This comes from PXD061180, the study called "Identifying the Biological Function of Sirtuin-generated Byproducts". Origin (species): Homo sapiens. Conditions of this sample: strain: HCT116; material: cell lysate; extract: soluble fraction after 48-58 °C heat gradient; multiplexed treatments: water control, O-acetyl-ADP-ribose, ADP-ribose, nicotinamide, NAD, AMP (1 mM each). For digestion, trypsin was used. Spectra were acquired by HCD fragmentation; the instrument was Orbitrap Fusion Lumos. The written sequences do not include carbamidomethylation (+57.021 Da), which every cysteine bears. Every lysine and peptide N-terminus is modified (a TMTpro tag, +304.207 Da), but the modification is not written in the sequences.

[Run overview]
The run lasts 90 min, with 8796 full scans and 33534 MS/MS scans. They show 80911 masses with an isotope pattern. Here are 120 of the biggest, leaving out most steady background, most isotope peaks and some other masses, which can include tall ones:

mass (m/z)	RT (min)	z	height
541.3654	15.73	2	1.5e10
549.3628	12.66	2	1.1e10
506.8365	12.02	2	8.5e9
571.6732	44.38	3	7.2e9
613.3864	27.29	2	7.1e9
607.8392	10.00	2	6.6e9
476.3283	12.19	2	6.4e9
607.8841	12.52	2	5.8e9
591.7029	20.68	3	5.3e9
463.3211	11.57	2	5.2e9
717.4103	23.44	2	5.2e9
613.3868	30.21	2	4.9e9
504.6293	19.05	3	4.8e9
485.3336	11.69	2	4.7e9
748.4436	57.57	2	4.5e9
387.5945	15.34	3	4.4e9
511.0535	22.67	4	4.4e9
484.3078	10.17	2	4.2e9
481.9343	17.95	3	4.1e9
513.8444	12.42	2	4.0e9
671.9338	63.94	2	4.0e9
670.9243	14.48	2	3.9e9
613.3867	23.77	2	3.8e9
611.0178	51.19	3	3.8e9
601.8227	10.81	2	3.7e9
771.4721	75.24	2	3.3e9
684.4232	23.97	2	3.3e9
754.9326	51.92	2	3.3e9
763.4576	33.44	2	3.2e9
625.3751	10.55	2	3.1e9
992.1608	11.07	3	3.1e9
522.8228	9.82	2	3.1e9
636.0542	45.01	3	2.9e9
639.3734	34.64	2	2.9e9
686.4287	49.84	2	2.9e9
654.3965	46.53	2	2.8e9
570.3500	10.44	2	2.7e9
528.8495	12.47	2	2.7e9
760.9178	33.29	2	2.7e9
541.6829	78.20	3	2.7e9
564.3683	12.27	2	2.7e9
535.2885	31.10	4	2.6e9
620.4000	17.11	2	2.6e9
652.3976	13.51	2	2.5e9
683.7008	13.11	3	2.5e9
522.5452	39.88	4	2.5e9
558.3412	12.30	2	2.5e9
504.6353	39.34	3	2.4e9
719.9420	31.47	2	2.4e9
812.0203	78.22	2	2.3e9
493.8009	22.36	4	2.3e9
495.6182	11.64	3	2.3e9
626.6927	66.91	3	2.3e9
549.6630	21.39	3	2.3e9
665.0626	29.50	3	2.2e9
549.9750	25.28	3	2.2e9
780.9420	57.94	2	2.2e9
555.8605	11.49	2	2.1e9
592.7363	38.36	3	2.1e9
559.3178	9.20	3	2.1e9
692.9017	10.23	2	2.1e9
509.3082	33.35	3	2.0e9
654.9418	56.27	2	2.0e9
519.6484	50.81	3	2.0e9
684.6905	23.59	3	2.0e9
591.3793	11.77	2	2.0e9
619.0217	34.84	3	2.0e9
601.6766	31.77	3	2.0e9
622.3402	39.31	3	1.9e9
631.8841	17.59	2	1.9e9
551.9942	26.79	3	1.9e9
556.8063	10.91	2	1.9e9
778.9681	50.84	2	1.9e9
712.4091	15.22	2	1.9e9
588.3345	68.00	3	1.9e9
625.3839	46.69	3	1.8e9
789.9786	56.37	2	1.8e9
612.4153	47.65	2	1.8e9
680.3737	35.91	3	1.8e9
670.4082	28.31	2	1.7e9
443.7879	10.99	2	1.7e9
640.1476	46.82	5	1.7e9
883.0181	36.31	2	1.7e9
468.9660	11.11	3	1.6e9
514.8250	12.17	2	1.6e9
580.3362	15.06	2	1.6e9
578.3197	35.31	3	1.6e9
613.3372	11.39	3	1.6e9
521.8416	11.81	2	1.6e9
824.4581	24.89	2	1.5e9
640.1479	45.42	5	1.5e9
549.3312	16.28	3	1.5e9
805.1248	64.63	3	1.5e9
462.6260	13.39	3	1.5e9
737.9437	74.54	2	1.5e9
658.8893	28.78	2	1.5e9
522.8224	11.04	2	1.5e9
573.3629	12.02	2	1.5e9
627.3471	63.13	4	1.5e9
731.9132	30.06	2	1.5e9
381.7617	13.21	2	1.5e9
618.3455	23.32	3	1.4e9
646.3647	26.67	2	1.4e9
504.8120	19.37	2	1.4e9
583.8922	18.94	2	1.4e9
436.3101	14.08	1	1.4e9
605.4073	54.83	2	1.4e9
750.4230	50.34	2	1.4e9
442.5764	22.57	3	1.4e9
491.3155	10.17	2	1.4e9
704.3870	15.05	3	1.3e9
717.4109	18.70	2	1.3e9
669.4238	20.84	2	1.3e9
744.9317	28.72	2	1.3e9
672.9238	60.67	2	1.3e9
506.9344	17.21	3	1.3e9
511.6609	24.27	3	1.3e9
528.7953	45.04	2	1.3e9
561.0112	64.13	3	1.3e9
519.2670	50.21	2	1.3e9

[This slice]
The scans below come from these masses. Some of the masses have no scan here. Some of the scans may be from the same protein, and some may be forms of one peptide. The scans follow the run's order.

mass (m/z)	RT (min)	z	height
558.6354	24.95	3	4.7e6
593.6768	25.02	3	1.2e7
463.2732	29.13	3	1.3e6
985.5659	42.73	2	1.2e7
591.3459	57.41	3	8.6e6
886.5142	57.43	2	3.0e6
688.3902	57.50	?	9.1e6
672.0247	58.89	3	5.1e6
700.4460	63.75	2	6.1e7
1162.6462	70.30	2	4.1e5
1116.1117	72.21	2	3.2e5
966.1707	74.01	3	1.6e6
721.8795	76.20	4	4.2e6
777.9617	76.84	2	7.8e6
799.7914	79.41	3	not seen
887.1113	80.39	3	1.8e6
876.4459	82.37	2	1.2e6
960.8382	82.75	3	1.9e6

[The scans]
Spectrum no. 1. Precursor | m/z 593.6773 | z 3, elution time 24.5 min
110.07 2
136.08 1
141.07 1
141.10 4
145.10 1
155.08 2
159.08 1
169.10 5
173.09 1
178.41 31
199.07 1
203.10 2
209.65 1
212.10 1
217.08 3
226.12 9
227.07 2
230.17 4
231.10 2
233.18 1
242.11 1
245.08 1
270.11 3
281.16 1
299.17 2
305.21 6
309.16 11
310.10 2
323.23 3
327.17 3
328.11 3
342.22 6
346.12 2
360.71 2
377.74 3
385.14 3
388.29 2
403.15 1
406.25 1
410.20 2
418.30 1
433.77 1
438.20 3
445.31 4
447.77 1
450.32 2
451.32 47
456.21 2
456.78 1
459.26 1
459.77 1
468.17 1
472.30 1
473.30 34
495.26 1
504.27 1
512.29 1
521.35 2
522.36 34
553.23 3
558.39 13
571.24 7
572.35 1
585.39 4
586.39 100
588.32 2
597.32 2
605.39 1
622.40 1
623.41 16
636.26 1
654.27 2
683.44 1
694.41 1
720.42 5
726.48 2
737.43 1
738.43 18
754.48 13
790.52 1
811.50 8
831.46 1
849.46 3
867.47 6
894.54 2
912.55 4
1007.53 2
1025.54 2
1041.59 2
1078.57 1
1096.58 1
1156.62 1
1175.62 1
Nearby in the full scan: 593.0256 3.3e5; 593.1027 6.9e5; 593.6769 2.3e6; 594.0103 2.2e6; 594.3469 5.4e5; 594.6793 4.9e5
Peptide: PALPAGTEDTAK
Chance of being right: 99%
Alternative assignments: none
Protein: Gelsolin (GSN, P06396)
Peak identities: 451.32: y1, 522.36: y2, 623.41: y3, 738.43: y4, 867.47: y5, 1025.54: y7, 1096.58: y8, 597.32: y9^2, 473.30: b2, 586.39: b3, 683.44: b4, 754.48: b5, 811.50: b6, 912.55: b7, 1041.59: b8, 1156.62: b9, 605.39: y3-H2O, 720.42: y4-H2O, 360.71: y4-H2O^2, 849.46: y5-H2O, 1007.53: y7-H2O, 504.27: y7-H2O^2, 1078.57: y8-H2O, 1175.62: y9-H2O, 588.32: y9-H2O^2, 894.54: b7-H2O, 445.31: a2, 558.39: a3, 726.48: a5, 141.07: internal GT-H2O, 141.10: internal PA-CO, 145.10: internal TA-CO, 155.08: internal TA-H2O, 159.08: internal GT, 169.10: internal PA, 173.09: internal TA, 199.07: internal DT-H2O, 203.10: internal TE-CO, 217.08: internal DT, 226.12: internal PAG, 227.07: internal ED-H2O, 231.10: internal TE, 245.08: internal ED, 327.17: internal PAGT, 328.11: internal TED-H2O, 346.12: internal TED, 403.15: internal GTED, 456.21: internal PAGTE, 571.24: internal PAGTED, 305.21: intact tag

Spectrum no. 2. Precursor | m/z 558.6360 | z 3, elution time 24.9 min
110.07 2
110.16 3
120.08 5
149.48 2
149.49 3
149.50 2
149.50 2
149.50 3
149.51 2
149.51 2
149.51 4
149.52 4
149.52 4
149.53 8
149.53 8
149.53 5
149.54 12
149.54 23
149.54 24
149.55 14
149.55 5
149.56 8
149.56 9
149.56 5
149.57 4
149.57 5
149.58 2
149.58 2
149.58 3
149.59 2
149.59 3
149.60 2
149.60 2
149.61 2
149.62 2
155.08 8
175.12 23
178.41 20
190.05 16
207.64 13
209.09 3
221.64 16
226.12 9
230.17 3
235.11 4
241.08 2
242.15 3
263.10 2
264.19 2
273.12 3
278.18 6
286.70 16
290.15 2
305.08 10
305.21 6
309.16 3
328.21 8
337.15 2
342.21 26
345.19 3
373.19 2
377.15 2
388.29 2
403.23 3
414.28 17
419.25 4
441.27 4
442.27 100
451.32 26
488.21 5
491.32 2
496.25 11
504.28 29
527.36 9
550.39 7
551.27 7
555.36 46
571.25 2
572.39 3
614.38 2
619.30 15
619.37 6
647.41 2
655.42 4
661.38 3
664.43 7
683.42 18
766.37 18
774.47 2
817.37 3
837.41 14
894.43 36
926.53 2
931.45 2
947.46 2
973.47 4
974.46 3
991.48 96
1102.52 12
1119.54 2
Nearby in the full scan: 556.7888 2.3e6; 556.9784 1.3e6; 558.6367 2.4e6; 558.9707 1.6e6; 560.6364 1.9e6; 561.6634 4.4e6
Peptide: HIQPGAFDTLDR
Chance of being right: 99%
Alternative assignments: none
Protein: Vasorin (VASN, Q6EMK4)
Peak identities: 175.12: y1, 290.15: y2, 403.23: y3, 504.28: y4, 619.30: y5, 766.37: y6, 837.41: y7, 894.43: y8, 991.48: y9, 496.25: y9^2, 1119.54: y10, 442.27: b1, 221.64: b1^2, 555.36: b2, 278.18: b2^2, 683.42: b3, 342.21: b3^2, 419.25: b5^2, 273.12: y2-NH3, 973.47: y9-H2O, 974.46: y9-NH3, 1102.52: y10-NH3, 551.27: y10-H2O^2, 414.28: a1, 527.36: a2, 655.42: a3, 155.08: internal PG, 226.12: internal QP, 235.11: internal FD-CO, 242.15: internal IQ, 263.10: internal FD, 373.19: internal PGAF, 488.21: internal PGAFD, 110.07: imm H, 120.08: imm F, 305.21: intact tag

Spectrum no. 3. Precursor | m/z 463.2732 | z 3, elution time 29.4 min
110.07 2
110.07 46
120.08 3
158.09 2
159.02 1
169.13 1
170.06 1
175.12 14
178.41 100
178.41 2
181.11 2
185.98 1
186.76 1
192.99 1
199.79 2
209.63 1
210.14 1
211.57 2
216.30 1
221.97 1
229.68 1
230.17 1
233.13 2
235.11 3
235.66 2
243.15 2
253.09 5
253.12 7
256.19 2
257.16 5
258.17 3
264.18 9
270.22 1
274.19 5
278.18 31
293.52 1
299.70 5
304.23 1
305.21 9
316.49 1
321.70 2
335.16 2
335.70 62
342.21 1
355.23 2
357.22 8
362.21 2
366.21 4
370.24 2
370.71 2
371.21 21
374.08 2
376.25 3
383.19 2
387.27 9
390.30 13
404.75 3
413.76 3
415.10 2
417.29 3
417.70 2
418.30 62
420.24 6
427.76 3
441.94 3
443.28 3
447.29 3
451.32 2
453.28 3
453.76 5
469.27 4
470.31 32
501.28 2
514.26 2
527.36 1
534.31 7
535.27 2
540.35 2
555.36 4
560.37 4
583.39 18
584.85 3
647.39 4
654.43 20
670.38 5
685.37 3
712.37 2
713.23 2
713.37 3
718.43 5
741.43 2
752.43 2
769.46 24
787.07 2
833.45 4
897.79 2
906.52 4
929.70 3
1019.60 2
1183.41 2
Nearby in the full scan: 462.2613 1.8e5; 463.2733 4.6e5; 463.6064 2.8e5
Peptide: LHDAIM[Oxidation]IVR
Chance of being right: 99%
Alternative assignments: none
Protein: T-complex protein 1 subunit eta (CCT7, Q99832)
Peak identities: 175.12: y1, 274.19: y2, 387.27: y3, 534.31: y4, 647.39: y5, 718.43: y6, 833.45: y7, 418.30: b1, 555.36: b2, 278.18: b2^2, 670.38: b3, 335.70: b3^2, 741.43: b4, 371.21: b4^2, 427.76: b5^2, 501.28: b6^2, 158.09: y1-NH3, 257.16: y2-NH3, 370.24: y3-NH3, 470.31: y4-CH4SO, 583.39: y5-CH4SO, 654.43: y6-CH4SO, 769.46: y7-CH4SO, 906.52: y8-CH4SO, 362.21: b4-H2O^2, 390.30: a1, 527.36: a2, 441.94: precursor-CH4SO^3, 253.09: internal HD, 110.07: imm H, 305.21: intact tag

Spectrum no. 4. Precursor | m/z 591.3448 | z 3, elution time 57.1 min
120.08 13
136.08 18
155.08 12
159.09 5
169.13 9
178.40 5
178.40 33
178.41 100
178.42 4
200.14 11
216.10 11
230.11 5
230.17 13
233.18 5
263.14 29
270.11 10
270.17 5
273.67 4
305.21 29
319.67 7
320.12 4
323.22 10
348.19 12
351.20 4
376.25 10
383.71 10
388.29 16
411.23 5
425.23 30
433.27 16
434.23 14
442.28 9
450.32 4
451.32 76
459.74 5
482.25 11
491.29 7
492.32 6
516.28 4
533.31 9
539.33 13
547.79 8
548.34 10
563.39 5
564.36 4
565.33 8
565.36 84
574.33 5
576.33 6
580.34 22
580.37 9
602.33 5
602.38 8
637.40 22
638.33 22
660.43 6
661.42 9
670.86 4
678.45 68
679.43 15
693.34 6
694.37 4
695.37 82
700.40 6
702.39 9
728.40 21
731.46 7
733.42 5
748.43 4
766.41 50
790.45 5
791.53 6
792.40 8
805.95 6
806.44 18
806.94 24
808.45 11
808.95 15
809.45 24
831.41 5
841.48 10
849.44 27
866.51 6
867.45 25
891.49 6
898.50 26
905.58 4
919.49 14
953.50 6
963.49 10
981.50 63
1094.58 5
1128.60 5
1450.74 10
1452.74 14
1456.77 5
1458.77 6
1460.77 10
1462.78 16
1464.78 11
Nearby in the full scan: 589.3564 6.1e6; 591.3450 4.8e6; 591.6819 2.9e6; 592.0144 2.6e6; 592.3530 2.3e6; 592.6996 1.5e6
Peptide: AGFDATNILNK
Chance of being right: 99%
Alternative assignments: none
Protein: T-complex protein 1 subunit eta (CCT7, Q99832)
Peak identities: 451.32: y1, 565.36: y2, 678.45: y3, 791.53: y4, 905.58: y5, 539.33: y7^2, 376.25: b1, 433.27: b2, 580.34: b3, 695.37: b4, 766.41: b5, 867.45: b6, 981.50: b7, 1094.58: b8, 548.34: y2-NH3, 661.42: y3-NH3, 849.44: b6-H2O, 963.49: b7-H2O, 953.50: a7, 320.12: internal GFD, 120.08: imm F, 305.21: intact tag

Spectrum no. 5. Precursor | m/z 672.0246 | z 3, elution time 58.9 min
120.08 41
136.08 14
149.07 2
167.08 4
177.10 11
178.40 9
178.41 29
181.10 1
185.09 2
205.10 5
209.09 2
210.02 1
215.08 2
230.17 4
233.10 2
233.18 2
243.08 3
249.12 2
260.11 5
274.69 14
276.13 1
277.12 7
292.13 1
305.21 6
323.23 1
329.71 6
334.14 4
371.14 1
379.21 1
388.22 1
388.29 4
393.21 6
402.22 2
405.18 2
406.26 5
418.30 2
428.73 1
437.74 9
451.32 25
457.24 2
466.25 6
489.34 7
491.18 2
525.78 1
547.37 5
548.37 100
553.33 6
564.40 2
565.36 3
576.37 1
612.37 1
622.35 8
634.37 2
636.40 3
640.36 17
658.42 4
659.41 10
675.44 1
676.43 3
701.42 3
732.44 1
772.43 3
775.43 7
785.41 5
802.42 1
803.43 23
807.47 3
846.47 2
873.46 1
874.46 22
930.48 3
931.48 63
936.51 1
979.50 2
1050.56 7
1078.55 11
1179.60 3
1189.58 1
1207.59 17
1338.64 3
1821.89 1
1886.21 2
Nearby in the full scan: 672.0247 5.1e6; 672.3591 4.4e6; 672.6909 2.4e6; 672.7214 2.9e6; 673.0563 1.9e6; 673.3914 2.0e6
Peptide: TFSYAGFEMQPK
Chance of being right: 99%
Alternative assignments: none
Protein: T-complex protein 1 subunit eta (CCT7, Q99832)
Peak identities: 451.32: y1, 548.37: y2, 274.69: y2^2, 676.43: y3, 807.47: y4, 936.51: y5, 406.26: b1, 553.33: b2, 640.36: b3, 803.43: b4, 874.46: b5, 931.48: b6, 1078.55: b7, 1207.59: b8, 1338.64: b9, 658.42: y3-H2O, 659.41: y3-NH3, 622.35: b3-H2O, 785.41: b4-H2O, 1189.58: b8-H2O, 612.37: a3, 775.43: a4, 846.47: a5, 1050.56: a7, 1179.60: a8, 177.10: internal GF-CO, 205.10: internal GF, 249.12: internal FE-CO, 260.11: internal MQ, 276.13: internal AGF, 277.12: internal FE, 292.13: internal YAG, 334.14: internal GFE, 405.18: internal AGFE, 120.08: imm F, 136.08: imm Y, 305.21: intact tag

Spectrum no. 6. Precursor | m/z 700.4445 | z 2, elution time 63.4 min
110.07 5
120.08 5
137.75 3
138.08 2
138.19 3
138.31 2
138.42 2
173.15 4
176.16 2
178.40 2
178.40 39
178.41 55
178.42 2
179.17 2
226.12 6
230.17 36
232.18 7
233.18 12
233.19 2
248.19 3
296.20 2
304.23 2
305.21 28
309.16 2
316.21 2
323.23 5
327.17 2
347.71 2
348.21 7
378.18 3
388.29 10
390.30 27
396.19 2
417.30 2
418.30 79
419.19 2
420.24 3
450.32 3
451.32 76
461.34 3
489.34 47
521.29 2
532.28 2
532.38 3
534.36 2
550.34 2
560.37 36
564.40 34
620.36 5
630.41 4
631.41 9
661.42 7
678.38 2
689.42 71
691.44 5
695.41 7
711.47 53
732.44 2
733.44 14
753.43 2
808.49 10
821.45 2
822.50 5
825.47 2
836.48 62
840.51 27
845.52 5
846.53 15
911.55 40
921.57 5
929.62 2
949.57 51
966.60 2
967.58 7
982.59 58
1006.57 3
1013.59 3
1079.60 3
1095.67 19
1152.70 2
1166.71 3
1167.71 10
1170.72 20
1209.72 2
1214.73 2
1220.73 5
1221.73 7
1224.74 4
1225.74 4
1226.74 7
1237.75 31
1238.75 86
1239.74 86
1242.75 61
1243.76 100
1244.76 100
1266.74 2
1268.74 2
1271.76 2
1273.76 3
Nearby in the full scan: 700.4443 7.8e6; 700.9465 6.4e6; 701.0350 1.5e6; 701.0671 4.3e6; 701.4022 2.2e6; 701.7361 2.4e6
Peptide: LAAEFLK
Chance of being right: 99%
Alternative assignments: none
Protein: T-complex protein 1 subunit eta (CCT7, Q99832) (or a close relative)
Peak identities: 451.32: y1, 564.40: y2, 711.47: y3, 840.51: y4, 911.55: y5, 982.59: y6, 418.30: b1, 489.34: b2, 560.37: b3, 689.42: b4, 836.48: b5, 949.57: b6, 822.50: y4-H2O, 390.30: a1, 461.34: a2, 532.38: a3, 661.42: a4, 808.49: a5, 921.57: a6, 691.44: precursor-H2O^2, 419.19: internal AAEF, 120.08: imm F, 305.21: intact tag

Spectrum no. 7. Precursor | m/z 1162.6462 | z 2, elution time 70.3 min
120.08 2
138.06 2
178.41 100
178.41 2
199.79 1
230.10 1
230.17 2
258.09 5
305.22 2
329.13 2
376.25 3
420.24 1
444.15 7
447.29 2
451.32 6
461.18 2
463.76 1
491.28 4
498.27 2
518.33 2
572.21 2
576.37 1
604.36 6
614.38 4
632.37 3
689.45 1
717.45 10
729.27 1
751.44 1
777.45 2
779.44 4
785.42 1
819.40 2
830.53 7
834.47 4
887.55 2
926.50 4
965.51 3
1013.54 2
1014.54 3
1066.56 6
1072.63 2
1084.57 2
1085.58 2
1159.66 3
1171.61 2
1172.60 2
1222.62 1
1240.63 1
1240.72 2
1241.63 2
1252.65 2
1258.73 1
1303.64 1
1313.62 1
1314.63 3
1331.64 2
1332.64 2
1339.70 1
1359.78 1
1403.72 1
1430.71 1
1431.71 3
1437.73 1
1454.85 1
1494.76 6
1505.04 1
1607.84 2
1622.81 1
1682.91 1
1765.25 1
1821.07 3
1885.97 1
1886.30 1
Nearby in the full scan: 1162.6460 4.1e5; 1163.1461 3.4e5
Peptide: GEILIGGQSVTMGYYK
Chance of being right: 99%
Alternative assignments: none
Protein: Fatty acid CoA ligase Acsl3 (ACSL3, O95573)
Peak identities: 451.32: y1, 614.38: y2, 777.45: y3, 834.47: y4, 965.51: y5, 1066.56: y6, 1252.65: y8, 1437.73: y10, 1494.76: y11, 1607.84: y12, 491.28: b2, 604.36: b3, 717.45: b4, 830.53: b5, 887.55: b6, 1072.63: b8, 1159.66: b9, 1258.73: b10, 1359.78: b11, 1240.72: b10-H2O, 576.37: a3, 689.45: a4, 305.22: intact tag

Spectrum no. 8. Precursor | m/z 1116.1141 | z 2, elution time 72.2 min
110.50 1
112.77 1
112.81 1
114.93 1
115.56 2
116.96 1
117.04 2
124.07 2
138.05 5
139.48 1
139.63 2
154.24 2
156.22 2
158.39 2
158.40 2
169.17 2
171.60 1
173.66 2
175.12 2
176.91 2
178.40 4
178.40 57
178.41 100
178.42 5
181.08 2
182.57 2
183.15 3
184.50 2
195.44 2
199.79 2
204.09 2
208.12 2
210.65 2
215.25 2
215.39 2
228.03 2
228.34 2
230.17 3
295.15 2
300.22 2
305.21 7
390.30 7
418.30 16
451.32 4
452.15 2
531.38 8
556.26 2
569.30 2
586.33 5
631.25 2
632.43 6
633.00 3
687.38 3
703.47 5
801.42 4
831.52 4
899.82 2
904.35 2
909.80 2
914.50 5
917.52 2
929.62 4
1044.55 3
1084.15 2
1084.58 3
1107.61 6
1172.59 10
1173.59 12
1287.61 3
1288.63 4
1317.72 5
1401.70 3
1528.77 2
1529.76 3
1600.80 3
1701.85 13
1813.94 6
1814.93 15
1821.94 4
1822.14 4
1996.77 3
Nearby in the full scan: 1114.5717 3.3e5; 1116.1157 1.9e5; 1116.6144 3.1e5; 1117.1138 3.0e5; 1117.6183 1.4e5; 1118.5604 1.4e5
Peptide: ILTAQLDEELGGTPVQSR
Chance of being right: 99%
Alternative assignments: none
Protein: Gelsolin (GSN, P06396)
Peak identities: 175.12: y1, 586.33: y5, 687.38: y6, 801.42: y8, 914.50: y9, 1172.59: y11, 1287.61: y12, 1528.77: y14, 1813.94: y17, 418.30: b1, 531.38: b2, 632.43: b3, 703.47: b4, 831.52: b5, 1317.72: b9, 569.30: y5-NH3, 390.30: a1, 1107.61: precursor-NH3^2, 305.21: intact tag, 1173.59: y11 iso1, 1529.76: y14 iso1

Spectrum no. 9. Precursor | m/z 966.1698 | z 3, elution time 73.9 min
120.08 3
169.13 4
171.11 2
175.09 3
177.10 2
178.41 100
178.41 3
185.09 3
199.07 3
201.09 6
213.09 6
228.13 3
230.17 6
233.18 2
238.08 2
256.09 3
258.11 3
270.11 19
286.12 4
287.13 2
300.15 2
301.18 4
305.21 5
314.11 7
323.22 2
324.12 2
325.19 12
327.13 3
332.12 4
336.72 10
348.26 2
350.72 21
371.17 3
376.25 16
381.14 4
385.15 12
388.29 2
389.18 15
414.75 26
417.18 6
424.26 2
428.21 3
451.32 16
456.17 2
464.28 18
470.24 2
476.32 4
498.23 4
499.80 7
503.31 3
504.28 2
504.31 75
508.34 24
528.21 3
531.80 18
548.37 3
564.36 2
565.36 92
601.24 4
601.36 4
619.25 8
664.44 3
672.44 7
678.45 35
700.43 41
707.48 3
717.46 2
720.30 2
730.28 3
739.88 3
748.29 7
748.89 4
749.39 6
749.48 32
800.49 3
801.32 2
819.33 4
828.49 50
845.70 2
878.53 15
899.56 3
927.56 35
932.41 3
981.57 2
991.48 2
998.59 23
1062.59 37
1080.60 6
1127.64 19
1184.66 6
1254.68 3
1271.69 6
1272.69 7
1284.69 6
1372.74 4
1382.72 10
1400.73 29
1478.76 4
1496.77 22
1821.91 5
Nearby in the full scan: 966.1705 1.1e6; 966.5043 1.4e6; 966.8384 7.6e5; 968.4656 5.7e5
Peptide: AQPVQVAEGSEPDGFW[Oxidation]EALGGK
Chance of being right: 90%
Alternative assignments: none
Protein: Gelsolin (GSN, P06396)
Peak identities: 451.32: y1, 508.34: y2, 565.36: y3, 678.45: y4, 749.48: y5, 878.53: y6, 1080.60: y7, 1284.69: y9, 1496.77: y11, 748.89: y11^2, 376.25: b1, 504.31: b2, 601.36: b3, 700.43: b4, 828.49: b5, 927.56: b6, 998.59: b7, 1127.64: b8, 1184.66: b9, 1271.69: b10, 1400.73: b11, 1062.59: y7-H2O, 531.80: y7-H2O^2, 1478.76: y11-H2O, 739.88: y11-H2O^2, 981.57: b7-NH3, 1382.72: b11-H2O, 348.26: a1, 476.32: a2, 672.44: a4, 800.49: a5, 899.56: a6, 1372.74: a11, 171.11: internal VA, 185.09: internal PD-CO, 201.09: internal AE, 213.09: internal PD, 228.13: internal VQ, 258.11: internal AEG, 270.11: internal PDG, 300.15: internal VAE, 314.11: internal W[Oxidation]E-H2O, 325.19: internal QPV, 332.12: internal W[Oxidation]E, 417.18: internal PDGF, 424.26: internal PVQV, 428.21: internal QVAE, 619.25: internal PDGFW[Oxidation], 748.29: internal PDGFW[Oxidation]E, 120.08: imm F, 305.21: intact tag, 749.39: y11^2 iso1, 1272.69: b10 iso1

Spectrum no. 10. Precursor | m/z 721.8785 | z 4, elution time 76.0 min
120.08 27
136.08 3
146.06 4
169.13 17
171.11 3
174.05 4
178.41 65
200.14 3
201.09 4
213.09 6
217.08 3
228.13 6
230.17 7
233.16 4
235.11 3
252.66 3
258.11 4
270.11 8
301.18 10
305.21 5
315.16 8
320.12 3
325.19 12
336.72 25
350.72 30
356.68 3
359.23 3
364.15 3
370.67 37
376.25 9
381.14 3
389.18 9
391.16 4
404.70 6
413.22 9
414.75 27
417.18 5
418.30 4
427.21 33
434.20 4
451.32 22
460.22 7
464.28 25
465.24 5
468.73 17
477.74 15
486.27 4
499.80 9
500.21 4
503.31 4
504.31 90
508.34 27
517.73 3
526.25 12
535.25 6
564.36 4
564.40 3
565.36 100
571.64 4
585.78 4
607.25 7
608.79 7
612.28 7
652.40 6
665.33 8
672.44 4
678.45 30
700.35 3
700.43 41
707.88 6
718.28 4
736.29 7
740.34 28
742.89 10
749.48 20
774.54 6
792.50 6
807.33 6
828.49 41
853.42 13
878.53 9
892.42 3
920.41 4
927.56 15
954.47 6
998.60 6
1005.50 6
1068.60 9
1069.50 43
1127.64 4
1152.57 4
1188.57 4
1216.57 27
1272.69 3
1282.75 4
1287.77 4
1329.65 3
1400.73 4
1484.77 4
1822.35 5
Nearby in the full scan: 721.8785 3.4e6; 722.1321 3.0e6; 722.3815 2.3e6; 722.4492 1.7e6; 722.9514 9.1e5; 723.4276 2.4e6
Against scan 9, this peptide measures about 12.00 Da lighter. The peaks in common include that scan's b8, b11, y1, y2, y3, y4, y5 and y6. Shifted by that mass, divided by the ion's charge: that scan's y7 to 1068.60, y9 to 1272.69, y11 to 1484.77, y11^2 to 742.89.
Peptide: AQPVQVAEGSEPDGFW[Trp->Kynurenin]EALGGK
Chance of being right: 90%
Alternative assignments: none
Protein: Gelsolin (GSN, P06396)
Peak identities: 451.32: y1, 508.34: y2, 565.36: y3, 678.45: y4, 749.48: y5, 878.53: y6, 1068.60: y7, 1272.69: y9, 1484.77: y11, 742.89: y11^2, 376.25: b1, 504.31: b2, 700.43: b4, 828.49: b5, 927.56: b6, 998.60: b7, 1127.64: b8, 1400.73: b11, 672.44: a4, 228.13: internal LGG, 258.11: internal AEG, 270.11: internal PDG, 320.12: internal DGF, 325.19: internal QPV, 391.16: internal W[Trp->Kynurenin]EA, 417.18: internal PDGF, 607.25: internal PDGFW[Trp->Kynurenin], 736.29: internal PDGFW[Trp->Kynurenin]E, 120.08: imm F, 305.21: intact tag

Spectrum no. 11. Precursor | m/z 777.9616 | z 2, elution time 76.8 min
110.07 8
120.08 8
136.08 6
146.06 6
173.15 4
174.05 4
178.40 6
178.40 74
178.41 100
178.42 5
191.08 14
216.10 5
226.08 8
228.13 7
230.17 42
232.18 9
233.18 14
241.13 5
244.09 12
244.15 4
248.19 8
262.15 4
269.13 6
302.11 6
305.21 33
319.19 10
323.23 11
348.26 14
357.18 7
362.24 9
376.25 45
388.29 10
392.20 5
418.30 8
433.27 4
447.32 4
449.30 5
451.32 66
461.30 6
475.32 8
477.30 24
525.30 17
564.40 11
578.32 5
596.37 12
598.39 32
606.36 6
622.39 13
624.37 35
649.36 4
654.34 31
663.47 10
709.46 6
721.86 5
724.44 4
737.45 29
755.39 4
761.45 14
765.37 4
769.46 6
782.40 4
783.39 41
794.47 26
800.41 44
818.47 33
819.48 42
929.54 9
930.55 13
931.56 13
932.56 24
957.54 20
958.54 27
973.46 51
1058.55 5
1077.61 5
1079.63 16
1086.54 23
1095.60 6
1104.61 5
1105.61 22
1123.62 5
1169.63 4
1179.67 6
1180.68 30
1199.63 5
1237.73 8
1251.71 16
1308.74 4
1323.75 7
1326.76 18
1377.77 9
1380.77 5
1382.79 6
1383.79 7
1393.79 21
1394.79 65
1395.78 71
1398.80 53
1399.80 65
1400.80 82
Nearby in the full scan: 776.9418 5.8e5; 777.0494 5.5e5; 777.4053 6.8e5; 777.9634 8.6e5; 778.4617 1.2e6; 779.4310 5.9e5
Peptide: ATFLGYFK
Chance of being right: 99%
Alternative assignments: none
Protein: Gelsolin (GSN, P06396)
Peak identities: 451.32: y1, 598.39: y2, 761.45: y3, 818.47: y4, 931.56: y5, 1179.67: y7, 376.25: b1, 477.30: b2, 624.37: b3, 737.45: b4, 794.47: b5, 957.54: b6, 1104.61: b7, 606.36: b3-H2O, 348.26: a1, 449.30: a2, 596.37: a3, 709.46: a4, 929.54: a6, 120.08: imm F, 136.08: imm Y, 305.21: intact tag

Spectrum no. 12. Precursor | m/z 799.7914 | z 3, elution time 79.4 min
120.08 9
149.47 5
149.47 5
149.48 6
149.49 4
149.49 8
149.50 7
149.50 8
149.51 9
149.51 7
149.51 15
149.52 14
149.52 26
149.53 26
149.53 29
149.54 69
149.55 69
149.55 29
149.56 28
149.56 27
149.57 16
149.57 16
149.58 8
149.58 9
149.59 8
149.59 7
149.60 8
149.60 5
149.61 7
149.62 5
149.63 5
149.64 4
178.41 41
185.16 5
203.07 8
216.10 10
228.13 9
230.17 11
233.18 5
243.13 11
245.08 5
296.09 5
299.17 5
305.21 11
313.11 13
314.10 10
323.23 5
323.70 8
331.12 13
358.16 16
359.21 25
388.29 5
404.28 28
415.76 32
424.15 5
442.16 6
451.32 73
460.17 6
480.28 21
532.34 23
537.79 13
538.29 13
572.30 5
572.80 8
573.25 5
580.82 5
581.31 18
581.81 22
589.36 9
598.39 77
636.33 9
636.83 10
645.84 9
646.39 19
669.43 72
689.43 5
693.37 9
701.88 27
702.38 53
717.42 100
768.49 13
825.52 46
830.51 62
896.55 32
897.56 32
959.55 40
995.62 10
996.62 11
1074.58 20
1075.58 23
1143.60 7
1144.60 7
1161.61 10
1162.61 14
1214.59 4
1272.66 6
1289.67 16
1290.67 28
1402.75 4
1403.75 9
Peptide: VQGGALEDSQLVAGVAFK
Chance of being right: 99%
Alternative assignments: none
Protein: T-complex protein 1 subunit eta (CCT7, Q99832)
Peak identities: 451.32: y1, 598.39: y2, 669.43: y3, 768.49: y4, 825.52: y5, 896.55: y6, 995.62: y7, 404.28: b1, 532.34: b2, 589.36: b3, 646.39: b4, 717.42: b5, 830.51: b6, 959.55: b7, 1074.58: b8, 1161.61: b9, 1289.67: b10, 1402.75: b11, 1143.60: b9-H2O, 689.43: a5, 228.13: internal VAG, 299.17: internal GGAL, 313.11: internal DSQ-H2O, 331.12: internal DSQ, 358.16: internal LED, 460.17: internal EDSQ, 120.08: imm F, 305.21: intact tag, 897.56: y6 iso1, 996.62: y7 iso1, 1075.58: b8 iso1, 1144.60: b9-H2O iso1, 1162.61: b9 iso1

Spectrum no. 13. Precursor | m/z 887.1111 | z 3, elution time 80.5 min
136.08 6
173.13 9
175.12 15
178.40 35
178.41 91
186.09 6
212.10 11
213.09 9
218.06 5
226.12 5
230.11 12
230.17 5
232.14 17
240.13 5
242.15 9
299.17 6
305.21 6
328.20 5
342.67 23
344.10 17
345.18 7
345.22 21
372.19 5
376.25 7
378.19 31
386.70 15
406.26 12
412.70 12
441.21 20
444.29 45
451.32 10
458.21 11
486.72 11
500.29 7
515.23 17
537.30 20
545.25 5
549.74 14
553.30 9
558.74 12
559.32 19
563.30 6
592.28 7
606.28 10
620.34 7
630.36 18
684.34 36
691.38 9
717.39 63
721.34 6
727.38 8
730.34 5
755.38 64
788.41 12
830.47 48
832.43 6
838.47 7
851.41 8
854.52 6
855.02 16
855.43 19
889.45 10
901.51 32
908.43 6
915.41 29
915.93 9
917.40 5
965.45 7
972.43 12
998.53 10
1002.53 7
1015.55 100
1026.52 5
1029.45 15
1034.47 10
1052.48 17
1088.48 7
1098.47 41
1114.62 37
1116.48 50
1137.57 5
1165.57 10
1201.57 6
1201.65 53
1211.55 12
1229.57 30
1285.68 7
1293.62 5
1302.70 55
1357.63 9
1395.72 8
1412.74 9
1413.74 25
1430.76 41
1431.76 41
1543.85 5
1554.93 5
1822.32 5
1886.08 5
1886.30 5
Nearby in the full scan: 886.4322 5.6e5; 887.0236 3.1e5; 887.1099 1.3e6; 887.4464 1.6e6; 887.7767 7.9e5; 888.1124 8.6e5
Peptide: TMM[Oxidation]ACGGSIQTSVNALSADVLGR
Chance of being right: 80%
Alternative assignments: TM[Oxidation]MACGGSIQTSVNALSADVLGR, 20%
Protein: T-complex protein 1 subunit eta (CCT7, Q99832)
Peak identities (top candidate): 175.12: y1, 232.14: y2, 345.22: y3, 444.29: y4, 559.32: y5, 630.36: y6, 717.39: y7, 830.47: y8, 901.51: y9, 1015.55: y10, 1114.62: y11, 1201.65: y12, 1302.70: y13, 1430.76: y14, 1543.85: y15, 406.26: b1, 537.30: b2, 684.34: b3, 755.38: b4, 915.41: b5, 972.43: b6, 1029.45: b7, 1116.48: b8, 1229.57: b9, 1357.63: b10, 328.20: y3-NH3, 998.53: y10-NH3, 1285.68: y13-NH3, 1412.74: y14-H2O, 1413.74: y14-NH3, 620.34: b3-CH4SO, 691.38: b4-CH4SO, 851.41: b5-CH4SO, 908.43: b6-CH4SO, 965.45: b7-CH4SO, 1052.48: b8-CH4SO, 1098.47: b8-H2O, 1165.57: b9-CH4SO, 1211.55: b9-H2O, 1293.62: b10-CH4SO, 727.38: a4, 1088.48: a8, 1201.57: a9, 186.09: internal NA, 212.10: internal QT-H2O, 218.06: internal CG, 230.11: internal QT, 242.15: internal IQ, 299.17: internal NAL, 372.19: internal SVNA, 305.21: intact tag, 1431.76: y14 iso1

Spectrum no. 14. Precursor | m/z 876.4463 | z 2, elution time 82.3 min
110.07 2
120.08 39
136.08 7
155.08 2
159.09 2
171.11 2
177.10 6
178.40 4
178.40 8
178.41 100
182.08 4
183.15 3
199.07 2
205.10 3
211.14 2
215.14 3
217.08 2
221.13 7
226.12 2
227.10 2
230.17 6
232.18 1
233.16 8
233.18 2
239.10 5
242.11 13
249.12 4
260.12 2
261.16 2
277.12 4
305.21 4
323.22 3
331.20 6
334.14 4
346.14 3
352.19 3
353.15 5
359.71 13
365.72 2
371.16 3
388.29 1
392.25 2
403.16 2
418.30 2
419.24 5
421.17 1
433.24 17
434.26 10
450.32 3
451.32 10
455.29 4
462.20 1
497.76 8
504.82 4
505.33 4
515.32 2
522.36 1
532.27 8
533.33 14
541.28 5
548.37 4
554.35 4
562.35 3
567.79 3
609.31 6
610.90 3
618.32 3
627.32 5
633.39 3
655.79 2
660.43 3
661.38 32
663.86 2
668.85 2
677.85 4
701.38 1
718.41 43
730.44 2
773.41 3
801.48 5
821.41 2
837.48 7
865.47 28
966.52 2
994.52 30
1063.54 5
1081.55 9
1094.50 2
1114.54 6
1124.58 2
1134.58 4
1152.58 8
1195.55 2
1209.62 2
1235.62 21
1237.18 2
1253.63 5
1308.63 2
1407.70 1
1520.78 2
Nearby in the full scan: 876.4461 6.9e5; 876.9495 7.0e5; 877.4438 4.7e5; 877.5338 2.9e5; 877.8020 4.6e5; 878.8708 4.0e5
Peptide: EVQGFESATFLGY
Chance of being right: 99%
Alternative assignments: none
Protein: Gelsolin (GSN, P06396)
Peak identities: 182.08: y1, 239.10: y2, 352.19: y3, 434.26: b1, 533.33: b2, 661.38: b3, 718.41: b4, 865.47: b5, 994.52: b6, 1081.55: b7, 1152.58: b8, 1253.63: b9, 515.32: b2-H2O, 701.38: b4-NH3, 1063.54: b7-H2O, 1134.58: b8-H2O, 1235.62: b9-H2O, 505.33: a2, 633.39: a3, 837.48: a5, 966.52: a6, 1124.58: a8, 171.11: internal LG, 177.10: internal GF-CO, 199.07: internal ES-H2O, 205.10: internal GF, 217.08: internal ES, 221.13: internal TF-CO, 233.16: internal FL-CO, 242.11: internal SAT-H2O, 249.12: internal TF, 260.12: internal SAT, 261.16: internal FL, 277.12: internal FE, 334.14: internal GFE, 421.17: internal GFES, 433.24: internal ATFL, 462.20: internal QGFE, 120.08: imm F, 136.08: imm Y, 305.21: intact tag

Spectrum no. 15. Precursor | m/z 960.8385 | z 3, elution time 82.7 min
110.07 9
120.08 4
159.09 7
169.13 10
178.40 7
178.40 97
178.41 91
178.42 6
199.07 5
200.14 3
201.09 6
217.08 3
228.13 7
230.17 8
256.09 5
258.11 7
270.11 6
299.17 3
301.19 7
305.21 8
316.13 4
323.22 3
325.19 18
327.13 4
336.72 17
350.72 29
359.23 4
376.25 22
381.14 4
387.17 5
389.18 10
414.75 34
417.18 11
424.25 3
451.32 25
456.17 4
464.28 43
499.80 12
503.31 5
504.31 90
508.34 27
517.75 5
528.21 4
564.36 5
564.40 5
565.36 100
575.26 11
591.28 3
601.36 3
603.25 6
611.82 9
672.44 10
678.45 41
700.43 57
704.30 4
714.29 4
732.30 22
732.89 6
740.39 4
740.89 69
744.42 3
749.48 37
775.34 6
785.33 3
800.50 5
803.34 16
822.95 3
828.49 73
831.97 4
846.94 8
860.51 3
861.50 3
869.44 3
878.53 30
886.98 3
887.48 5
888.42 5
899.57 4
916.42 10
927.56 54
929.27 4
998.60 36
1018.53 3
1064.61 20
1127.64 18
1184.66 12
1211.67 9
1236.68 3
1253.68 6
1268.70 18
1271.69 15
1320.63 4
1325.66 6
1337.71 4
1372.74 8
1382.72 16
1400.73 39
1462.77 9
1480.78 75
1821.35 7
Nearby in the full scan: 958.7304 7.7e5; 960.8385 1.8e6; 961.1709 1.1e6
Relative to scan 10, the neutral mass is about 3.99 Da lighter. Recurring here: that scan's b8, b11, y1, y2, y3, y4, y5 and y6. Shifted by that mass, divided by the ion's charge: that scan's y7 to 1064.61, y9 to 1268.70, y11 to 1480.78, y11^2 to 740.89.
Peptide: AQPVQVAEGSEPDGFWEALGGK
Chance of being right: 99%
Alternative assignments: none
Protein: Gelsolin (GSN, P06396)
Peak identities: 451.32: y1, 508.34: y2, 565.36: y3, 678.45: y4, 749.48: y5, 878.53: y6, 1064.61: y7, 1211.67: y8, 1268.70: y9, 1480.78: y11, 740.89: y11^2, 376.25: b1, 504.31: b2, 601.36: b3, 700.43: b4, 828.49: b5, 927.56: b6, 998.60: b7, 1127.64: b8, 1184.66: b9, 1271.69: b10, 1400.73: b11, 860.51: y6-H2O, 861.50: y6-NH3, 1462.77: y11-H2O, 1253.68: b10-H2O, 1382.72: b11-H2O, 672.44: a4, 800.50: a5, 899.57: a6, 1372.74: a11, 199.07: internal SE-H2O, 200.14: internal VQ-CO, 201.09: internal AE, 217.08: internal SE, 228.13: internal VQ, 258.11: internal AEG, 270.11: internal PDG, 299.17: internal QVA, 316.13: internal WE, 325.19: internal QPV, 387.17: internal WEA, 417.18: internal PDGF, 424.25: internal PVQV, 603.25: internal PDGFW, 732.30: internal PDGFWE, 120.08: imm F, 159.09: imm W, 305.21: intact tag

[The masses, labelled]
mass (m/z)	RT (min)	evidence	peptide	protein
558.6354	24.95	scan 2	HIQPGAFDTLDR	VASN
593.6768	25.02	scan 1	PALPAGTEDTAK	GSN
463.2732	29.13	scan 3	LHDAIM[Oxidation]IVR	CCT7
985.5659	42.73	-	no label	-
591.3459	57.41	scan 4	AGFDATNILNK	CCT7
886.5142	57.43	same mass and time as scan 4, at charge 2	AGFDATNILNK	CCT7
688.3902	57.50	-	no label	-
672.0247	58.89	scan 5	TFSYAGFEMQPK	CCT7
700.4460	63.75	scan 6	LAAEFLK	CCT7 (or a close relative)
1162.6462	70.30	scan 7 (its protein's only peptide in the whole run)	GEILIGGQSVTMGYYK	ACSL3 (rests on one peptide)
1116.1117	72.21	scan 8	ILTAQLDEELGGTPVQSR	GSN
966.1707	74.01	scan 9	AQPVQVAEGSEPDGFW[Oxidation]EALGGK	GSN
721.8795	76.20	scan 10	AQPVQVAEGSEPDGFW[Trp->Kynurenin]EALGGK	GSN
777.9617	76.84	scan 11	ATFLGYFK	GSN
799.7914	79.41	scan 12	VQGGALEDSQLVAGVAFK	CCT7
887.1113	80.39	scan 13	TMM[Oxidation]ACGGSIQTSVNALSADVLGR (site uncertain)	CCT7
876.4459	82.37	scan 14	EVQGFESATFLGY	GSN
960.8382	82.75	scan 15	AQPVQVAEGSEPDGFWEALGGK	GSN

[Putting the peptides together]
- Scans 1, 8, 9, 10, 11, 14 and 15: 5 peptides of Gelsolin (GSN, P06396). These scans cover residues 148-162, 278-289, 508-525 and 627-648 of its 782 residues.
- Scans 3, 4, 5, 6, 12 and 13: 6 peptides of T-complex protein 1 subunit eta (CCT7, Q99832). These scans cover residues 100-106, 200-217, 219-230, 322-344, 389-397 and 453-463 of its 543 residues. 1 of the peptides could also come from a close relative.